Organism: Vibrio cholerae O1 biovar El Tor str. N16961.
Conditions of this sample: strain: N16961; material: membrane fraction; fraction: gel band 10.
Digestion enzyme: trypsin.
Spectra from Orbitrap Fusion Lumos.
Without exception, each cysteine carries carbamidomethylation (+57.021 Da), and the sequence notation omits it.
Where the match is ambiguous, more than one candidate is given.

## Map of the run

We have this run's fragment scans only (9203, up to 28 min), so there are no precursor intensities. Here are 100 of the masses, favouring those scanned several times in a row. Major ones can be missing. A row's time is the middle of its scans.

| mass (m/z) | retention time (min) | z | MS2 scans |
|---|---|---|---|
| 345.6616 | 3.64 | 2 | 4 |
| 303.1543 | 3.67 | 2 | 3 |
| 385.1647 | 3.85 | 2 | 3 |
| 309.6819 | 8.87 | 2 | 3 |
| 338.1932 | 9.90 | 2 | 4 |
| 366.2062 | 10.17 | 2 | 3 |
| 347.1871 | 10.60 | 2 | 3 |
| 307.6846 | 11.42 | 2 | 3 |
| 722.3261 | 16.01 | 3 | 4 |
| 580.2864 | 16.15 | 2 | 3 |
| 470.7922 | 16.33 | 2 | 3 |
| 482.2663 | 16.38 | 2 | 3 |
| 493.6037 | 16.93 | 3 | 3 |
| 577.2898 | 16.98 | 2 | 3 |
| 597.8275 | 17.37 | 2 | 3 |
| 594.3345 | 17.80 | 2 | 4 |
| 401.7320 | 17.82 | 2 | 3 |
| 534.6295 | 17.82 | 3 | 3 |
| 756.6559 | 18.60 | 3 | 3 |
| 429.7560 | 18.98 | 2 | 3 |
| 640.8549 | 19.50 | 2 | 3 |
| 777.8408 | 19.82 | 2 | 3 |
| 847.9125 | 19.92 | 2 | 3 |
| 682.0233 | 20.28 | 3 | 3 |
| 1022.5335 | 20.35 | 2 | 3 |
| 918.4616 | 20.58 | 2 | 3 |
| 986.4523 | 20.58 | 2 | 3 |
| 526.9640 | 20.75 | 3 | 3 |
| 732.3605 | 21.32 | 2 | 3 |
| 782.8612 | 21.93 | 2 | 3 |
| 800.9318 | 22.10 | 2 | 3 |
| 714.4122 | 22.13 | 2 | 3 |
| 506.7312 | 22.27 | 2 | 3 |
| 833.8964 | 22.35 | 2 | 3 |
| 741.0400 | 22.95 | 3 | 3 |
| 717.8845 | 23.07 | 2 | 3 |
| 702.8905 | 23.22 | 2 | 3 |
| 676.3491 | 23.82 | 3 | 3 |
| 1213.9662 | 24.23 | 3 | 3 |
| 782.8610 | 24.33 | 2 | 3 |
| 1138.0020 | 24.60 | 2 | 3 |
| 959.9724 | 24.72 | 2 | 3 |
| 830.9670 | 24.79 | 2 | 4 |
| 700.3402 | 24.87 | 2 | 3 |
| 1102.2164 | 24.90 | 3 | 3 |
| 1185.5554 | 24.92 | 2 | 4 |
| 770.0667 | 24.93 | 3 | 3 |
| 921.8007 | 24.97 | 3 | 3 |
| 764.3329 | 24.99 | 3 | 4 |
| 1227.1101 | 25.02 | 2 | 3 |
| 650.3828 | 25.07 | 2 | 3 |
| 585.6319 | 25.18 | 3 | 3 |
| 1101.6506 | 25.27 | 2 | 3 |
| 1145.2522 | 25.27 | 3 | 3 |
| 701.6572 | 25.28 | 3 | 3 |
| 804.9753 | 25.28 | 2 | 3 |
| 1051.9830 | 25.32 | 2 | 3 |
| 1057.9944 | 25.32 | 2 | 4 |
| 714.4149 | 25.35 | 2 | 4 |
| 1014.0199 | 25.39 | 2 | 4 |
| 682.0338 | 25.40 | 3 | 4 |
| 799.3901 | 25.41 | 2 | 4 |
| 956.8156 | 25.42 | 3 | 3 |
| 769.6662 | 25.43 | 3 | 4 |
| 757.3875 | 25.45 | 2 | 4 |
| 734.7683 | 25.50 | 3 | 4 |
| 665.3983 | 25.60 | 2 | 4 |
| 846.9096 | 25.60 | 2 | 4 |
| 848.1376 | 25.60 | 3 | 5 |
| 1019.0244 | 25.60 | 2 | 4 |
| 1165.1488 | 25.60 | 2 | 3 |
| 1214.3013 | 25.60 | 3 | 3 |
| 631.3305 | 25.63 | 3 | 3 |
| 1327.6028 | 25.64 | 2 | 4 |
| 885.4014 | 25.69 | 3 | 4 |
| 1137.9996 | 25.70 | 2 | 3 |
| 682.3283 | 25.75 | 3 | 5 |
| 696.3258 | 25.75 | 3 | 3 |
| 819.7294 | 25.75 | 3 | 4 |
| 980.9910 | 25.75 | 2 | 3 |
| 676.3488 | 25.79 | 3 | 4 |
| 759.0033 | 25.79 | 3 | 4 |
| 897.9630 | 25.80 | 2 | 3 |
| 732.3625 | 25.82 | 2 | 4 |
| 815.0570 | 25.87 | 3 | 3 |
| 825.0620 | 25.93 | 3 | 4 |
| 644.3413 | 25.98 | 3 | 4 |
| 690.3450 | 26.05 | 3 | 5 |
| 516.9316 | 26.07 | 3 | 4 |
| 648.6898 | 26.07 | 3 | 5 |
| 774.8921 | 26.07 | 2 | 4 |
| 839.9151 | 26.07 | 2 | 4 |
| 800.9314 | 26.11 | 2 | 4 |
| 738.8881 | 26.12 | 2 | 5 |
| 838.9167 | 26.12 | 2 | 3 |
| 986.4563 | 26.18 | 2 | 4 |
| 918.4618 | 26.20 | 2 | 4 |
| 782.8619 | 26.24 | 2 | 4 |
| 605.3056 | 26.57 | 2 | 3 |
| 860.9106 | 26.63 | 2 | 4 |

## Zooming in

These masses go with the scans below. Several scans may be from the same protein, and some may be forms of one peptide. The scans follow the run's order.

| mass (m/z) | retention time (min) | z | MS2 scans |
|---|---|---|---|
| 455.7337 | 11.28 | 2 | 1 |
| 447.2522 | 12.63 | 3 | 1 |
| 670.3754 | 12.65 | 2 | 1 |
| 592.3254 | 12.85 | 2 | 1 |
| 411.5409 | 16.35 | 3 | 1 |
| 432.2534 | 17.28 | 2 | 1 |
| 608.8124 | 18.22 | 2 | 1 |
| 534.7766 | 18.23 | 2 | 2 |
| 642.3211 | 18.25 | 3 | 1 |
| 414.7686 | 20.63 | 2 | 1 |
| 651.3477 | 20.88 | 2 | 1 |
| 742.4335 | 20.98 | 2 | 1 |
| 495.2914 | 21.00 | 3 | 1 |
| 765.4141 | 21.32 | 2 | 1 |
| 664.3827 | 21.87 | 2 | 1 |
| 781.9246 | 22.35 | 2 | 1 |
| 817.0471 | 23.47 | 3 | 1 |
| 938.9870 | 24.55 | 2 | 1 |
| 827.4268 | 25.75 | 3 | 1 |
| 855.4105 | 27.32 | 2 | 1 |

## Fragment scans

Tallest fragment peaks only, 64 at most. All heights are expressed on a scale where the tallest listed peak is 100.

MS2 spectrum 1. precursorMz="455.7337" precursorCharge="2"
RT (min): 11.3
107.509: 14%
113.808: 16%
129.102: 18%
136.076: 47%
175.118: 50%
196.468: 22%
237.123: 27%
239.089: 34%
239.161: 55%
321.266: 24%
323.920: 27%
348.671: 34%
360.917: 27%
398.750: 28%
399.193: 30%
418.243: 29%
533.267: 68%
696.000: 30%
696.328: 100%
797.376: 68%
ID: LTYDKDR
Confidence in the match: very high
Other possibilities: n/a
Marked peaks: 696.328 y5, 533.267 y4, 797.376 y6, 175.118 y1, 136.076 imm. Y, 348.671 y5^2, 399.193 y6^2, 418.243 y3

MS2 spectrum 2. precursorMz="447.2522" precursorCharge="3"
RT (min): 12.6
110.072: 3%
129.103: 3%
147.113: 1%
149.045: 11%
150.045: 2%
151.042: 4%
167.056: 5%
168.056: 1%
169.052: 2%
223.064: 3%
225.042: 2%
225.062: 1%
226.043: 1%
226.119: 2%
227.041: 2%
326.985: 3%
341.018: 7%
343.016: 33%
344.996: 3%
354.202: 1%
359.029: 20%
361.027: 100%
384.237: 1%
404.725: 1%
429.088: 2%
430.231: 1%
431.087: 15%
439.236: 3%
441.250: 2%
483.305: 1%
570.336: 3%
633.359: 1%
ID: RLNVSHTSIANK
Confidence in the match: high
Other possibilities: n/a
Marked peaks: 439.236 b8-18^2, 129.103 y1-18, 110.072 imm. H, 570.336 b5, 441.250 p-18^3, 354.202 b6^2, 633.359 y6, 404.725 b7^2, 147.113 y1, 483.305 b4, 384.237 b3

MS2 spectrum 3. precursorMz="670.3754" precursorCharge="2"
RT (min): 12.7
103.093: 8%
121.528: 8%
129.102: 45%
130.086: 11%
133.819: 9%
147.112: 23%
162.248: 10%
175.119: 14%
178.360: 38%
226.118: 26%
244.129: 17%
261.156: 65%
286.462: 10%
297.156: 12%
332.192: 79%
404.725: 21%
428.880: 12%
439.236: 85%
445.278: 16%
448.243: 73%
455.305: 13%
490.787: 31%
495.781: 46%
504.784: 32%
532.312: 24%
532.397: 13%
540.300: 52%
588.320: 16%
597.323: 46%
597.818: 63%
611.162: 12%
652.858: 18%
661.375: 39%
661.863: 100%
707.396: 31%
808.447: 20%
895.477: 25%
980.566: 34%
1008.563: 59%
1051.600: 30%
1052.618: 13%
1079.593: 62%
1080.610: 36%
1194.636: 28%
ID: RLNVSHTSIANK
Confidence in the match: very high
Other possibilities: n/a
Marked peaks: 661.863 p-17^2, 439.236 b8-18^2, 332.192 y3, 448.243 b8^2, 261.156 y2, 1079.593 b10, 1008.563 b9, 540.300 b10^2, 597.323 b11^2, 495.781 b9-18^2, 129.102 y1-18, 661.375 p-18^2, 980.566 a9, 504.784 b9^2, 707.396 b6, 1051.600 a10, 895.477 b8, 532.312 y5, 147.112 y1, 404.725 b7^2, 808.447 b7, 244.129 y2-17, 445.278 y4, 588.320 b11-18^2, 130.086 y1-17

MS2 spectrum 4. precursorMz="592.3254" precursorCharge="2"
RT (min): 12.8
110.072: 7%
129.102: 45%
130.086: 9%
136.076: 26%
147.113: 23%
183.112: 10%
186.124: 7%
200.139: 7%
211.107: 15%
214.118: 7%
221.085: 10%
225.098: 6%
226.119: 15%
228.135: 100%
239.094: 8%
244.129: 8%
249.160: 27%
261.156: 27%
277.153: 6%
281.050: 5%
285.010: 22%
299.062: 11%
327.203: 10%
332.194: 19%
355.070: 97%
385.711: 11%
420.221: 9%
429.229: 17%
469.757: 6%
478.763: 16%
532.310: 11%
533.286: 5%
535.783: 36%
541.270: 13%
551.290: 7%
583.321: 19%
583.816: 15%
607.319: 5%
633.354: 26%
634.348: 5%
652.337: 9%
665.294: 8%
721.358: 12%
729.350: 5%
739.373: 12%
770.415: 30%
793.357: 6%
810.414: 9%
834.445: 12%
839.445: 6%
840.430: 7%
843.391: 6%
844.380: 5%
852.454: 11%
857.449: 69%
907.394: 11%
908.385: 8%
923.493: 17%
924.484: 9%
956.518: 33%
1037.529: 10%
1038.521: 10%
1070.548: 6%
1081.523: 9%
Relative to scan 2, the neutral mass is about 156.10 Da lighter. Recurring here: scan 2's y1 and y6. Shifted by that mass: scan 2's b3 to 228.135 (b2 here), b4 to 327.203 (b3 here).
ID: LNVSHTSIANK
Confidence in the match: very high
Other possibilities: n/a
Marked peaks: 228.135 b2, 857.449 y8, 129.102 y1-18, 535.783 y10^2, 956.518 y9, 770.415 y7, 261.156 y2, 633.354 y6, 147.113 y1, 583.321 p-18^2, 332.194 y3, 923.493 b9, 429.229 y8^2, 478.763 y9^2, 583.816 p-17^2, 211.107 b2-17, 834.445 b8-18, 721.358 b7-18, 739.373 b7, 532.310 y5, 385.711 y7^2, 852.454 b8, 327.203 b3, 1037.529 b10, 130.086 y1-17, 652.337 b6, 420.221 y8-18^2, 244.129 y2-17, 186.124 int. NV-28, 840.430 y8-17, 200.139 a2, 110.072 imm. H, 214.118 int. NV, 551.290 b5, 839.445 y8-18, 469.757 y9-18^2, 225.098 int. SH, 1070.548 y10, 533.286 b5-18

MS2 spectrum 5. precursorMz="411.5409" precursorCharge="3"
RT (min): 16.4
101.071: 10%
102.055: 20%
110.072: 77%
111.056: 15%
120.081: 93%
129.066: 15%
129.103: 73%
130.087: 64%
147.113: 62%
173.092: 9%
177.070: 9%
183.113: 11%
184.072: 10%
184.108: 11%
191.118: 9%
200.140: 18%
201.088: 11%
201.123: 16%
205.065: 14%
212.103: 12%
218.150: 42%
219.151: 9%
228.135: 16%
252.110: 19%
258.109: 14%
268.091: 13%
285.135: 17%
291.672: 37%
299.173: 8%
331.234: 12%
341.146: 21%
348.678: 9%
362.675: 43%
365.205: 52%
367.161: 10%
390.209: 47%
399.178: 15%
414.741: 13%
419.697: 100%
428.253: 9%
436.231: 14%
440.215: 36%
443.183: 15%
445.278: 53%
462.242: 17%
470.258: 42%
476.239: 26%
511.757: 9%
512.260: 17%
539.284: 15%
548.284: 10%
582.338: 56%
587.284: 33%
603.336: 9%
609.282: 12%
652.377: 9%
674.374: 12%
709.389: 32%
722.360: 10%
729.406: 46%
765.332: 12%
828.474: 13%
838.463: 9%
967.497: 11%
ID: M(+15.99)GAEVFHNLAK
Confidence in the match: very high
Other possibilities: n/a
Marked peaks: 120.081 imm. F, 110.072 imm. H, 129.103 y1-18, 130.087 y1-17, 147.113 y1, 582.338 y5, 445.278 y4, 365.205 y6^2, 390.209 p-64^3, 729.406 y6, 470.258 y8-18^2, 218.150 y2, 291.672 y5^2, 440.215 b5-64, 587.284 b6-64, 341.146 b4-64, 102.055 imm. E, 252.110 int. HN, 200.140 y2-18, 285.135 int. FH, 512.260 int. FHNL, 228.135 int. NL, 201.123 y2-17, 399.178 int. FHN, 129.066 int. GA, 443.183 b8-17^2, 436.231 int. HNLA, 258.109 int. GAE, 205.065 b2, 414.741 y7^2, 828.474 y7, 212.103 b3-64, 331.234 y3, 201.088 int. AE, 101.071 int. GA-28, 428.253 y4-17, 177.070 a2, 173.092 int. AE-28, 299.173 int. NLA

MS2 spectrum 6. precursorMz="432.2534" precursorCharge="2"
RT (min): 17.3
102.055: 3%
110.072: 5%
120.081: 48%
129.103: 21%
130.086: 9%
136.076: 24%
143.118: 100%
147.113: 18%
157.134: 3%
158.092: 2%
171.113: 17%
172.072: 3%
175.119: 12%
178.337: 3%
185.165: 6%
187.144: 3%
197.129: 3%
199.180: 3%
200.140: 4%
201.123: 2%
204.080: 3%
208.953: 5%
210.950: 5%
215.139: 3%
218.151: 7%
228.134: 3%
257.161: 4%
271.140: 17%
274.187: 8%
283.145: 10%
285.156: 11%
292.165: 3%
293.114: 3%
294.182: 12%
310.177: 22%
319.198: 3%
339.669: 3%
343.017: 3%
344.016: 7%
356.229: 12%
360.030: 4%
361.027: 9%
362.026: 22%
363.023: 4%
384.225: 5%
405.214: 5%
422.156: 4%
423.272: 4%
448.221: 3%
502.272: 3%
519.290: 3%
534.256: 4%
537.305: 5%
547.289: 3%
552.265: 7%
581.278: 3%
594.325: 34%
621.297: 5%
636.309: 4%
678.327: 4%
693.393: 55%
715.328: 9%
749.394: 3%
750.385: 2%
ID: GIVGNIYK
Confidence in the match: very high
Other possibilities: n/a
Marked peaks: 143.118 a2, 693.393 y6, 594.325 y5, 136.076 imm. Y, 310.177 y2, 129.103 y1-18, 147.113 y1, 171.113 b2, 271.140 int. VGN, 285.156 int. GNI, 130.086 y1-17, 384.225 int. IVGN, 537.305 y4, 200.140 int. NI-28, 172.072 int. GN, 292.165 y2-18, 519.290 y4-18, 448.221 int. GNIY, 228.134 int. NI

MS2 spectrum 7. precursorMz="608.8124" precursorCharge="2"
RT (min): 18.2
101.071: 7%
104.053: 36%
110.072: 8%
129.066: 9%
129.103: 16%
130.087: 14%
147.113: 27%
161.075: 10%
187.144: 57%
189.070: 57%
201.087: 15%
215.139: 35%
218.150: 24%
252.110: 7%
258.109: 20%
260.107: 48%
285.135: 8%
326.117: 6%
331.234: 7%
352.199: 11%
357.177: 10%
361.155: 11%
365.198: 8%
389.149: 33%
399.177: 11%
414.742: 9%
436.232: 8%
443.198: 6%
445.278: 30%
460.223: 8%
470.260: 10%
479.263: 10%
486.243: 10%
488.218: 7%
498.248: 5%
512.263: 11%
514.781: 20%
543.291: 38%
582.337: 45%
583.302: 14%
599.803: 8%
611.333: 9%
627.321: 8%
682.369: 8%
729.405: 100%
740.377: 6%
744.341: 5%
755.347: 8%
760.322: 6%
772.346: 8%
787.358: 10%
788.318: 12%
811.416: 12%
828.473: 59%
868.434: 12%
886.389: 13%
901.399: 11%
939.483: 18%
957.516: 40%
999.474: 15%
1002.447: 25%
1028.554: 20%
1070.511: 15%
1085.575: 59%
Compared with scan 5, the neutral mass is about 15.99 Da lighter. The peaks in common include that scan's y1, y2, y3, y4, y5, y6, y7 and y7^2. Shifted by that mass: that scan's b2 to 189.070.
ID: MGAEVFHNLAK
Confidence in the match: very high
Other possibilities: n/a
Marked peaks: 729.405 y6, 828.473 y7, 1085.575 y10, 189.070 b2, 260.107 b3, 582.337 y5, 957.516 y8, 543.291 y10^2, 104.053 imm. M, 389.149 b4, 445.278 y4, 147.113 y1, 218.150 y2, 258.109 int. GAE, 1028.554 y9, 514.781 y9^2, 129.103 y1-18, 999.474 b9, 201.087 int. AE, 1070.511 b10, 130.087 y1-17, 886.389 b8, 361.155 a4, 399.177 int. FHN, 512.263 int. FHNL, 479.263 y8^2, 470.260 y8-18^2, 357.177 int. GAEV, 161.075 a2, 129.066 int. GA, 414.742 y7^2, 460.223 a5, 110.072 imm. H, 772.346 b7, 436.232 int. HNLA, 599.803 p-18^2, 285.135 int. FH, 101.071 int. GA-28, 488.218 b5, 331.234 y3, 252.110 int. HN, 498.248 int. VFHN

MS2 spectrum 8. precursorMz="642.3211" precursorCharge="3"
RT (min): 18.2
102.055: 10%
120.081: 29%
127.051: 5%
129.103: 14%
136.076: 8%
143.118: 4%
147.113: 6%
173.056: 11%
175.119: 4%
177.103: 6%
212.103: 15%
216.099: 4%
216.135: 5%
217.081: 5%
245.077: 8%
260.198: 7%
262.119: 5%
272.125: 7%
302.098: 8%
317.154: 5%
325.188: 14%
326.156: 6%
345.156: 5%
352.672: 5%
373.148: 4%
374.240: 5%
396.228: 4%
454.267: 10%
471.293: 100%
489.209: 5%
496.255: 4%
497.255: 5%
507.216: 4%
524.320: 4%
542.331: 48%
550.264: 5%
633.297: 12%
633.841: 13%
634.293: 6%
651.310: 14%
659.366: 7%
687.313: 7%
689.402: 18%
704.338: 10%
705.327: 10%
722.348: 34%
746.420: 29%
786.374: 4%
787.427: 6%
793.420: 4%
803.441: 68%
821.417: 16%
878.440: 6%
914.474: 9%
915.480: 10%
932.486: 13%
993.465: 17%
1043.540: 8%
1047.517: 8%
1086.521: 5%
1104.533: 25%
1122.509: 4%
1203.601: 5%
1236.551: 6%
ID: SKGYNTAVGDEGGFAPNLK
Confidence in the match: very high
Other possibilities: n/a
Marked peaks: 471.293 y4, 803.441 y8, 542.331 y5, 722.348 b7, 120.081 imm. F, 746.420 y7, 1104.533 y11, 689.402 y6, 993.465 b10, 821.417 b8, 212.103 int. PN, 325.188 int. PNL, 129.103 y1-18, 651.310 b6, 932.486 y9, 633.297 b6-18, 173.056 int. GD, 705.327 b7-17, 102.055 imm. E, 704.338 b7-18, 454.267 y4-17, 914.474 y9-18, 136.076 imm. Y, 245.077 int. DE, 302.098 int. GDE, 1047.517 y10, 260.198 y2, 272.125 int. VGD, 1236.551 b13, 878.440 b9, 147.113 y1, 326.156 b6^2, 216.135 b2, 1086.521 y11-18, 1203.601 y12, 317.154 b6-18^2, 352.672 b7-18^2, 262.119 int. GGF, 217.081 int. DE-28, 374.240 y3, 550.264 b5, 793.420 a8, 396.228 int. APNL, 216.099 int. NT, 1122.509 b11
Probably mixed in: QLQQQGWQIR (2+, m/z 642.85): 175.119 y1, 659.366 y5, 787.427 y6, 915.480 y7, 1043.540 y8

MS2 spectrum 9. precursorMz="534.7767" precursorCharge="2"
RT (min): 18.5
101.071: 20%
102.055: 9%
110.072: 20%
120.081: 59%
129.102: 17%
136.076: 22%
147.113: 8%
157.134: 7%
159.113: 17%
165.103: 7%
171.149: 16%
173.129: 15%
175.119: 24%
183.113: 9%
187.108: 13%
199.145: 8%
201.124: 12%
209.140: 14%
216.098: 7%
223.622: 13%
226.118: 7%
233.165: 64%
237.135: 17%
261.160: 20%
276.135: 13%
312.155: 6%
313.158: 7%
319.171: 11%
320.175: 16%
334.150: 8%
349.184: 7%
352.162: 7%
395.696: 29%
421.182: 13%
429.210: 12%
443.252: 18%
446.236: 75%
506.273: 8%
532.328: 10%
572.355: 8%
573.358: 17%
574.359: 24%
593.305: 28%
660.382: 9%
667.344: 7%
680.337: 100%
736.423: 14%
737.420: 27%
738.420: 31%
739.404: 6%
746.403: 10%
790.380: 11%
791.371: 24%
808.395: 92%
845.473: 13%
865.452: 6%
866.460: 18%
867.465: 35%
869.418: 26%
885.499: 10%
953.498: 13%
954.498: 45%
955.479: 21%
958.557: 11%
ID: LFQSFPSSR
Confidence in the match: very high
Other possibilities: n/a
Marked peaks: 680.337 y6, 808.395 y7, 446.236 y4, 233.165 a2, 120.081 imm. F, 395.696 y7-18^2, 593.305 y5, 791.371 y7-17, 175.119 y1, 261.160 b2, 101.071 imm. Q, 223.622 y4^2, 276.135 int. FQ, 429.210 y4-17, 790.380 b7-17, 216.098 int. QS, 349.184 y3

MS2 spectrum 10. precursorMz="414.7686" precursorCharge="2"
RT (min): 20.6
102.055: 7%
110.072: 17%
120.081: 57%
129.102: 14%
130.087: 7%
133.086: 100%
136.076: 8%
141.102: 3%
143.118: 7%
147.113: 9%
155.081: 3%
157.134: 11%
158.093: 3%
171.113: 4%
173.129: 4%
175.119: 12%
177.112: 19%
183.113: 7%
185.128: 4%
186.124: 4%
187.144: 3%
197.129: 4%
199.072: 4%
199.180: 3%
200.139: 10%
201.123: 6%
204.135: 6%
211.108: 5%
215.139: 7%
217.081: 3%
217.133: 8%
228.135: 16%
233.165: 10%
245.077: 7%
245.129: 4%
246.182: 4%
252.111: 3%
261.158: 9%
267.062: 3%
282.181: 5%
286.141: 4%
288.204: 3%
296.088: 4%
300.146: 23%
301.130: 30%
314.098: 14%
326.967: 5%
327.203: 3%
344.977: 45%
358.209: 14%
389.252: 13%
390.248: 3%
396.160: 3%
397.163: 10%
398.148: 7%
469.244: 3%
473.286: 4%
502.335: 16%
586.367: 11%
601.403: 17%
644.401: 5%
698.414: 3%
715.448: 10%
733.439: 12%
ID: LNVLTLR
Confidence in the match: very high
Other possibilities: n/a
Marked peaks: 601.403 y5, 502.335 y4, 228.135 b2, 389.252 y3, 175.119 y1, 715.448 y6, 200.139 a2, 211.108 b2-17, 288.204 y2, 158.093 y1-17, 327.203 b3, 698.414 y6-17

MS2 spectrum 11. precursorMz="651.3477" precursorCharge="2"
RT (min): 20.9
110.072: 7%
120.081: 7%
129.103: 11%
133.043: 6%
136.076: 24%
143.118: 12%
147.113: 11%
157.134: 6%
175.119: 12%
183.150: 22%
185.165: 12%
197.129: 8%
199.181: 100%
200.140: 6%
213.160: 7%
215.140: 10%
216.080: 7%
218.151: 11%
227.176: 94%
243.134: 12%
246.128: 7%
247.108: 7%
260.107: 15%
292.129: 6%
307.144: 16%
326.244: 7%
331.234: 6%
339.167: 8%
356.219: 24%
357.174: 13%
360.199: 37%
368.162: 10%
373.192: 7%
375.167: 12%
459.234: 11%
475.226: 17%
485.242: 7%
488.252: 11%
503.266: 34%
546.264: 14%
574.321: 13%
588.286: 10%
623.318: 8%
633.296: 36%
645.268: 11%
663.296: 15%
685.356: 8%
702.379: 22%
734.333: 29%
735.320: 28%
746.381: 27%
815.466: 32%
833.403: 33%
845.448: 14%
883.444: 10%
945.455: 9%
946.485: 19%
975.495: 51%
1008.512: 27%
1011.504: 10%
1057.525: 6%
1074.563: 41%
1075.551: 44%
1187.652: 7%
ID: LLEIVACPVCK
Confidence in the match: high
Other possibilities: n/a
Marked peaks: 199.181 a2, 227.176 b2, 503.266 y4, 833.403 y7, 734.333 y6, 356.219 b3, 946.485 y8, 307.144 y2, 663.296 y5, 147.113 y1, 129.103 y1-18, 1057.525 y9-18, 133.043 imm. C(cam)
Probably mixed in: ILVCIQNEIAK (2+, m/z 650.87): 218.151 y2, 326.244 b3, 331.234 y3, 574.321 y5, 702.379 y6, 815.466 y7, 975.495 y8, 1074.563 y9, 1187.652 y10

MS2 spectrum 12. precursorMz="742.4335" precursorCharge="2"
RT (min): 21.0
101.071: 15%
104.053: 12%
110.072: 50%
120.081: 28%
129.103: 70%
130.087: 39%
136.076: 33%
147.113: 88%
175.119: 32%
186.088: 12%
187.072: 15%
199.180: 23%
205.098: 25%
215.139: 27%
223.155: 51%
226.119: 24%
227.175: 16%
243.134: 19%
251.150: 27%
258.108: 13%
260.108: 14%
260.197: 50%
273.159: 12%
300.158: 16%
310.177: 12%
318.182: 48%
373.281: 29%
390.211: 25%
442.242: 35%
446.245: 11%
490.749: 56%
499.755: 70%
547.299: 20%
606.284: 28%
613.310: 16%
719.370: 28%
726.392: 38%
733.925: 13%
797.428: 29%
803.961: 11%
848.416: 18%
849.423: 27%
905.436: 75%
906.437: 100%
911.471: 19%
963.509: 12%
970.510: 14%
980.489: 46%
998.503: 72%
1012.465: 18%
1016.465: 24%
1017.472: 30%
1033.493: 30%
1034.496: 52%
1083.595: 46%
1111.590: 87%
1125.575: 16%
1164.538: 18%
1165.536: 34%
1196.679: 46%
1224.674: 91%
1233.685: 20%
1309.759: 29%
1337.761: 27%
ID: RGIDNGIANSILIK
Confidence in the match: very high
Other possibilities: n/a
Marked peaks: 1224.674 b12, 147.113 y1, 1111.590 b11, 998.503 b10, 129.103 y1-18, 499.755 b10^2, 490.749 b10-18^2, 260.197 y2, 980.489 b10-18, 1083.595 a11, 1196.679 a12, 130.087 y1-17, 726.392 b7, 442.242 b4, 1309.759 y13-18, 373.281 y3, 797.428 b8, 1337.761 b13, 390.211 b8-18^2, 199.180 int. IL-28, 911.471 b9, 613.310 b6, 227.175 int. IL, 970.510 a10, 733.925 p-17^2, 186.088 int. AN
Probably mixed in: FGLMQGEITDNTR (2+, m/z 741.35): 175.119 y1, 205.098 b2, 318.182 b3, 606.284 y5, 719.370 y6, 848.416 y7, 905.436 y8, 1033.493 y9, 1164.538 y10

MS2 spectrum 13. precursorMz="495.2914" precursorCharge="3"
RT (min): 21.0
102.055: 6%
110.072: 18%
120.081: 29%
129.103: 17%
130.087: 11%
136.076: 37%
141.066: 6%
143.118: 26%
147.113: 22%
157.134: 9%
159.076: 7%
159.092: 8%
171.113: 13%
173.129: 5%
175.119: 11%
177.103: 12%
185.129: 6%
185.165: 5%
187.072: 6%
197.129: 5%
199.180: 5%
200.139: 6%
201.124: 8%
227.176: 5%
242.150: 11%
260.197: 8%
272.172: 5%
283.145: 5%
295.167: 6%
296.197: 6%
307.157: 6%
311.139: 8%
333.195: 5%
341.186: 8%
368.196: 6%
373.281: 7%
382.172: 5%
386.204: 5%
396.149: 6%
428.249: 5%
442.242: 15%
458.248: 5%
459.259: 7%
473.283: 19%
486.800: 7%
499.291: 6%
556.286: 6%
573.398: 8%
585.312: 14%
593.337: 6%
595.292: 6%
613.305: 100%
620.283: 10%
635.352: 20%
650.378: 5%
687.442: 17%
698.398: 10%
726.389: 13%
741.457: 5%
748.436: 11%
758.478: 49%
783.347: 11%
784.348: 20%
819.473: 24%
The same neutral mass as scan 12, in a different charge state and at about the same time. The peaks in common include that scan's b4, b6, b7, y1, y2 and y3.
ID: RGIDNGIANSILIK
Confidence in the match: very high
Other possibilities: n/a
Marked peaks: 613.305 b6, 758.478 y7, 147.113 y1, 129.103 y1-18, 687.442 y6, 442.242 b4, 585.312 a6, 726.389 b7, 130.087 y1-17, 242.150 int. GIA, 698.398 a7, 260.197 y2, 573.398 y5, 373.281 y3, 595.292 b6-18, 307.157 b6^2, 556.286 b5, 741.457 y7-17, 428.249 int. NSIL, 386.204 int. IANS

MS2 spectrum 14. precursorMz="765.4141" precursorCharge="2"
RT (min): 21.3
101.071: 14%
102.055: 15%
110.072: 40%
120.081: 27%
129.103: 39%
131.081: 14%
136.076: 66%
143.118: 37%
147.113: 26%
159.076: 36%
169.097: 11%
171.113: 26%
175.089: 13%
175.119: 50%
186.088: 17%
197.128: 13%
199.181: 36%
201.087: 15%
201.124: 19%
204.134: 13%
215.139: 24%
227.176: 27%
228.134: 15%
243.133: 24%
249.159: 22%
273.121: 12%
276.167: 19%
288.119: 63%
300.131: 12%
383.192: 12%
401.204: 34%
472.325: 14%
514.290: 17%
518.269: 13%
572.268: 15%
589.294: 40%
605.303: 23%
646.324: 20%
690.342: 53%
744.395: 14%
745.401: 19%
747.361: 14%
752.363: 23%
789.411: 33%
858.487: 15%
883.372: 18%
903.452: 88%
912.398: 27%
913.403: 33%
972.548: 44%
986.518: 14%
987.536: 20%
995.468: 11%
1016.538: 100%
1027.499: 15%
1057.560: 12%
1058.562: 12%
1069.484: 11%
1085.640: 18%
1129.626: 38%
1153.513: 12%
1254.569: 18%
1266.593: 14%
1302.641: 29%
ID: SAELLLNVTPSETR
Confidence in the match: very high
Other possibilities: n/a
Marked peaks: 1016.538 y9, 903.452 y8, 288.119 b3, 690.342 y6, 175.119 y1, 589.294 y5, 1129.626 y10, 159.076 b2, 401.204 b4, 789.411 y7, 276.167 y2, 514.290 b5, 572.268 y5-17, 102.055 imm. E, 131.081 a2, 383.192 b4-18

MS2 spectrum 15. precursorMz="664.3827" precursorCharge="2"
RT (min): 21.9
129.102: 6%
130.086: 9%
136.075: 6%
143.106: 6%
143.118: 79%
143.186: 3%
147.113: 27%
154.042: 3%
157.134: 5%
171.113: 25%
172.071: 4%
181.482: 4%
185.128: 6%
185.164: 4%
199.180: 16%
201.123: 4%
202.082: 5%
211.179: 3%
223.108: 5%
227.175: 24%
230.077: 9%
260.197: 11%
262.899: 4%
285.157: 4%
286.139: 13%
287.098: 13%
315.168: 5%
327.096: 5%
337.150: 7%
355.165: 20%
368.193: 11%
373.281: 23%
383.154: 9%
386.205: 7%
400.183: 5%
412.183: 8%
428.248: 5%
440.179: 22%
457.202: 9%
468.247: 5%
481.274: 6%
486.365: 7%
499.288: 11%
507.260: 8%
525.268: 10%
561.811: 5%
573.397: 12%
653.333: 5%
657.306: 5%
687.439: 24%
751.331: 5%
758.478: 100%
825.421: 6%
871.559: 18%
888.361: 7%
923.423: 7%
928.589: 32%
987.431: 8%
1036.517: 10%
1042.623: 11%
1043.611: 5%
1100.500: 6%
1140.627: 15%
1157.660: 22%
Compared with scan 13, this peptide measures about 156.10 Da lighter. Shared peaks include that scan's y1, y2, y3, y5, y6 and y7. Shifted by that mass: that scan's b4 to 286.139 (b3 here), b5 to 400.183 (b4 here), b6 to 457.202 (b5 here).
ID: GIDNGIANSILIK
Confidence in the match: very high
Other possibilities: n/a
Marked peaks: 758.478 y7, 143.118 a2, 928.589 y9, 147.113 y1, 171.113 b2, 687.439 y6, 227.175 int. IL, 373.281 y3, 440.179 b5-17, 1157.660 y11, 871.559 y8, 199.180 int. IL-28, 1140.627 y11-17, 287.098 int. DNG, 286.139 b3, 573.397 y5, 1042.623 y10, 260.197 y2, 130.086 y1-17, 457.202 b5, 230.077 int. DN, 383.154 b4-17, 386.205 int. IANS, 486.365 y4, 129.102 y1-18, 185.128 int. IA, 202.082 int. NS, 400.183 b4, 157.134 int. IA-28, 428.248 int. NSIL, 315.168 int. NSI, 201.123 int. SI, 172.071 int. NG, 285.157 int. NGI

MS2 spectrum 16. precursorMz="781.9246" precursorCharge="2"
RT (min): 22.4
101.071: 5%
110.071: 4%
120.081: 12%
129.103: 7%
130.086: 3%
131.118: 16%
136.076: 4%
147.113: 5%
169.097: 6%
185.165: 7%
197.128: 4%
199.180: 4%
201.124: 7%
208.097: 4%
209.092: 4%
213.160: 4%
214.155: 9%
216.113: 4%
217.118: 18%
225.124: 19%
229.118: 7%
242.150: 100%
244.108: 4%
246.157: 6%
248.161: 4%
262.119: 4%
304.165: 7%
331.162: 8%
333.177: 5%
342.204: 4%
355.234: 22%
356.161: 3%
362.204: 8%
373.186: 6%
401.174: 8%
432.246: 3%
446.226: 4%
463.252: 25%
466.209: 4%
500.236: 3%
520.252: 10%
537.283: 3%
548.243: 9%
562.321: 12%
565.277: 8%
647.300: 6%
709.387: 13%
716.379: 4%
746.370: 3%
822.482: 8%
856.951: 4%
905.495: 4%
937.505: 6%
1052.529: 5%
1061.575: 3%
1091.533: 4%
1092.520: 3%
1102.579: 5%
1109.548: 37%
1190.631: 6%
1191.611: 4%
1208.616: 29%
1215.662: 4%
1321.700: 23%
ID: IQIVGDDLFVTNTK
Confidence in the match: very high
Other possibilities: n/a
Marked peaks: 242.150 b2, 1109.548 y10, 1208.616 y11, 463.252 y4, 1321.700 y12, 355.234 b3, 225.124 b2-17, 709.387 y6, 562.321 y5, 120.081 imm. F, 214.155 a2, 362.204 y3, 185.165 int. IV-28, 129.103 y1-18, 201.124 int. VT, 229.118 int. DL, 937.505 y8, 147.113 y1, 1052.529 y9, 101.071 imm. Q, 1091.533 y10-18, 446.226 y4-17, 248.161 y2, 213.160 int. IV, 716.379 y13-18^2, 1092.520 y10-17, 130.086 y1-17

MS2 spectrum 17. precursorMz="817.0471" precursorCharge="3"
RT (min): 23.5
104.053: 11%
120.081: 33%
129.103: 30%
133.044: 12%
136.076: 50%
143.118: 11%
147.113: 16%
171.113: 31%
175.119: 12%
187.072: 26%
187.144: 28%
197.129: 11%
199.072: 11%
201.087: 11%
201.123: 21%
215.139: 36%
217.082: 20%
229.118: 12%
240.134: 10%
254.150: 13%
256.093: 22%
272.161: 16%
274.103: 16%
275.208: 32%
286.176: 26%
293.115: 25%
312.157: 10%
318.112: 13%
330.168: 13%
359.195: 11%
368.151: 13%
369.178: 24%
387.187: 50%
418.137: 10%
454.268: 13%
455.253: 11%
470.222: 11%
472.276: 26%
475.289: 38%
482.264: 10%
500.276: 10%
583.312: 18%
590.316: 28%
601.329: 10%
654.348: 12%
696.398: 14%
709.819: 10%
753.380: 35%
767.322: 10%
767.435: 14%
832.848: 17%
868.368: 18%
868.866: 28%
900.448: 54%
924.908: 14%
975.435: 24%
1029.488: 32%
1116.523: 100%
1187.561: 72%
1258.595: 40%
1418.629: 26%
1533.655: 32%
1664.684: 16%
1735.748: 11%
ID: LGTDITLAMDCAASEFYDAEKK
Confidence in the match: very high
Other possibilities: n/a
Marked peaks: 1116.523 y9, 1187.561 y10, 900.448 y7, 136.076 imm. Y, 387.187 b4, 1258.595 y11, 475.289 y4, 215.139 int. IT, 753.380 y6, 120.081 imm. F, 1533.655 y13, 275.208 y2, 1029.488 y8, 171.113 b2, 129.103 y1-18, 187.144 int. IT-28, 590.316 y5, 868.866 y15^2 M+1, 1418.629 y12, 286.176 int. TLA, 472.276 a5, 187.072 int. DA, 369.178 b4-18, 975.435 y17^2, 256.093 int. GTD-18, 201.123 int. DI-28, 217.082 int. TD, 583.312 b6-18, 868.368 y15^2, 832.848 y14^2, 272.161 b3, 147.113 y1, 1664.684 y14, 274.103 int. GTD, 696.398 b7-18, 924.908 y16^2, 767.435 b8-18, 318.112 int. AMD, 254.150 b3-18, 330.168 int. TDI, 229.118 int. DI, 133.044 imm. C(cam), 104.053 imm. M, 143.118 a2, 197.129 int. IT-18, 359.195 a4, 199.072 int. TD-18, 201.087 int. AE, 1735.748 y15, 500.276 b5, 418.137 int. DCAA, 312.157 int. TDI-18, 709.819 y12^2, 482.264 b5-18

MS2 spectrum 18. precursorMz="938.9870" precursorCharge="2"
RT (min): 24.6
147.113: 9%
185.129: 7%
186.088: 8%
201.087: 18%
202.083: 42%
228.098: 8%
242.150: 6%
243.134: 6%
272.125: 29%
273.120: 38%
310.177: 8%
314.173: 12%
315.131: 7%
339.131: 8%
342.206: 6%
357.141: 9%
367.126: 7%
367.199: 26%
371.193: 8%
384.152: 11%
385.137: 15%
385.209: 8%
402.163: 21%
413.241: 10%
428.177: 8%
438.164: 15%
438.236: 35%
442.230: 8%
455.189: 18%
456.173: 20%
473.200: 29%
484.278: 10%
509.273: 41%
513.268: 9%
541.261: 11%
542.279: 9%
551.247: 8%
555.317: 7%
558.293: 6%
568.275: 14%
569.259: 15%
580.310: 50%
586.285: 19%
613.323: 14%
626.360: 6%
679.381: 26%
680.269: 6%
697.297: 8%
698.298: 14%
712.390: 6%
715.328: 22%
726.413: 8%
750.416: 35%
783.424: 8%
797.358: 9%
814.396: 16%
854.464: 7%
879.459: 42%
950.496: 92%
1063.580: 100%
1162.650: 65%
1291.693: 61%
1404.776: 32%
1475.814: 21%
ID: SNAEALEVIAEAVAAAGYK
Confidence in the match: very high
Other possibilities: n/a
Marked peaks: 1063.580 y11, 950.496 y10, 1162.650 y12, 1291.693 y13, 580.310 y6, 879.459 y9, 202.083 b2, 509.273 y5, 273.120 b3, 438.236 y4, 750.416 y8, 1404.776 y14, 473.200 b5, 272.125 int. AEA, 367.199 y3, 679.381 y7, 715.328 b7, 1475.814 y15, 402.163 b4, 456.173 b5-17, 586.285 b6, 201.087 int. AE, 455.189 b5-18, 814.396 b8, 569.259 b6-17, 385.137 b4-17, 698.298 b7-17, 568.275 b6-18, 314.173 int. EAL, 384.152 b4-18, 413.241 int. ALEV, 147.113 y1, 385.209 int. AEAL, 186.088 int. NA, 310.177 y2, 371.193 int. AEAV, 185.129 int. AL, 315.131 int. NAE, 243.134 int. LE, 342.206 int. LEV, 242.150 int. AVA, 558.293 a6

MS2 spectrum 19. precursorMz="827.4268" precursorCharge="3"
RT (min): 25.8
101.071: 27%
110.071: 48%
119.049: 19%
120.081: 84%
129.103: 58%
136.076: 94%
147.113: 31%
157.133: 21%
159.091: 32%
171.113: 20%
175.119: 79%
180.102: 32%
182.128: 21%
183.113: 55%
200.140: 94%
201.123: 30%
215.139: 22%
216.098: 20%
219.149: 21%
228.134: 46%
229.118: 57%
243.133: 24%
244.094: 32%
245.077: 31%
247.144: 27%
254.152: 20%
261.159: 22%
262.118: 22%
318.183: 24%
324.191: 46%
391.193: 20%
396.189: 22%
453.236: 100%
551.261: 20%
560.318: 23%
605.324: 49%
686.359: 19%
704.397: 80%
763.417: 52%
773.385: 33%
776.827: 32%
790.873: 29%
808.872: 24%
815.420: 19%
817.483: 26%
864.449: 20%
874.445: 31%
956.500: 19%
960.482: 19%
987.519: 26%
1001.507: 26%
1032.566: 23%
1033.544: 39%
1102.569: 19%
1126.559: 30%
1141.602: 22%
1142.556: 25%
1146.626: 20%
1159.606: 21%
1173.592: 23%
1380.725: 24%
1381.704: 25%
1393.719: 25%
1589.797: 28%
ID: no peptide assigned

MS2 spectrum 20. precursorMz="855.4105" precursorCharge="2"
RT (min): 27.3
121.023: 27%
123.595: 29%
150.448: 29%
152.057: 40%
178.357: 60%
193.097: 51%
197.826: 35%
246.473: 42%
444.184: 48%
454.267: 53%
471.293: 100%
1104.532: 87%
ID: GYNTAVGDEGGFAPNLK
Confidence in the match: low
Other possibilities: n/a
Marked peaks: 471.293 y4, 1104.532 y11, 454.267 y4-17, 193.097 a2

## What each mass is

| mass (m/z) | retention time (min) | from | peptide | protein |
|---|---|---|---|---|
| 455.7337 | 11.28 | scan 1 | LTYDKDR | VC_1876 |
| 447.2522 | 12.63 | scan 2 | RLNVSHTSIANK | HTH-type transcriptional regulatory protein TyrR (Q9KSE9) |
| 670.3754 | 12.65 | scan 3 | RLNVSHTSIANK | HTH-type transcriptional regulatory protein TyrR (Q9KSE9) |
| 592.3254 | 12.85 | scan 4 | LNVSHTSIANK | HTH-type transcriptional regulatory protein TyrR (Q9KSE9) |
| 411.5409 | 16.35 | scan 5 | M(+15.99)GAEVFHNLAK | eno |
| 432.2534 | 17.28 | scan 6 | GIVGNIYK | Ribonuclease G (Q9KUU6) |
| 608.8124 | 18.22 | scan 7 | MGAEVFHNLAK | eno |
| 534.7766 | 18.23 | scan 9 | LFQSFPSSR | HTH-type transcriptional regulatory protein TyrR (Q9KSE9) |
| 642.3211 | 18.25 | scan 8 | SKGYNTAVGDEGGFAPNLK | eno |
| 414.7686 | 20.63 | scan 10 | LNVLTLR | HTH-type transcriptional regulatory protein TyrR (Q9KSE9) |
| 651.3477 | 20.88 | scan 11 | LLEIVACPVCK | VC_1876 |
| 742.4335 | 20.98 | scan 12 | RGIDNGIANSILIK | eno |
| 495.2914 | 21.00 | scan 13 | RGIDNGIANSILIK | eno |
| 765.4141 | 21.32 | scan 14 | SAELLLNVTPSETR | Ribonuclease G (Q9KUU6) |
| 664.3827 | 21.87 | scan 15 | GIDNGIANSILIK | eno |
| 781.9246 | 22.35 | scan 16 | IQIVGDDLFVTNTK | eno |
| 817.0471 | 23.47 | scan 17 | LGTDITLAMDCAASEFYDAEKK | eno |
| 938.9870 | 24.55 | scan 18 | SNAEALEVIAEAVAAAGYK | eno |
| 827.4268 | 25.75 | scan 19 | unassigned | - |
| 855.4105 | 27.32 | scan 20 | GYNTAVGDEGGFAPNLK (uncertain) | eno, if the peptide is right |

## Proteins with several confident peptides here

- Scans 1 and 11: 2 peptides of UPF0434 protein VC_1876 (VC_1876, Q9KQX1). These scans cover residues 5-15 and 18-24 of its 59 residues.
- Scans 2, 3, 4, 9 and 10: 4 peptides of HTH-type transcriptional regulatory protein TyrR (VC_1308, Q9KSE9). These scans cover residues 365-371, 480-488 and 493-504 of its 513 residues.
- Scans 5, 7, 8, 12, 13, 15, 16, 17 and 18: 7 peptides of Enolase (eno, Q9KPC5). These scans cover residues 185-195, 199-258, 313-326 and 330-343 of its 433 residues. Scan 20 may belong here too.
- Scans 6 and 14: 2 peptides of Ribonuclease G (VC_0419, Q9KUU6). These scans cover residues 2-15 and 36-43 of its 489 residues.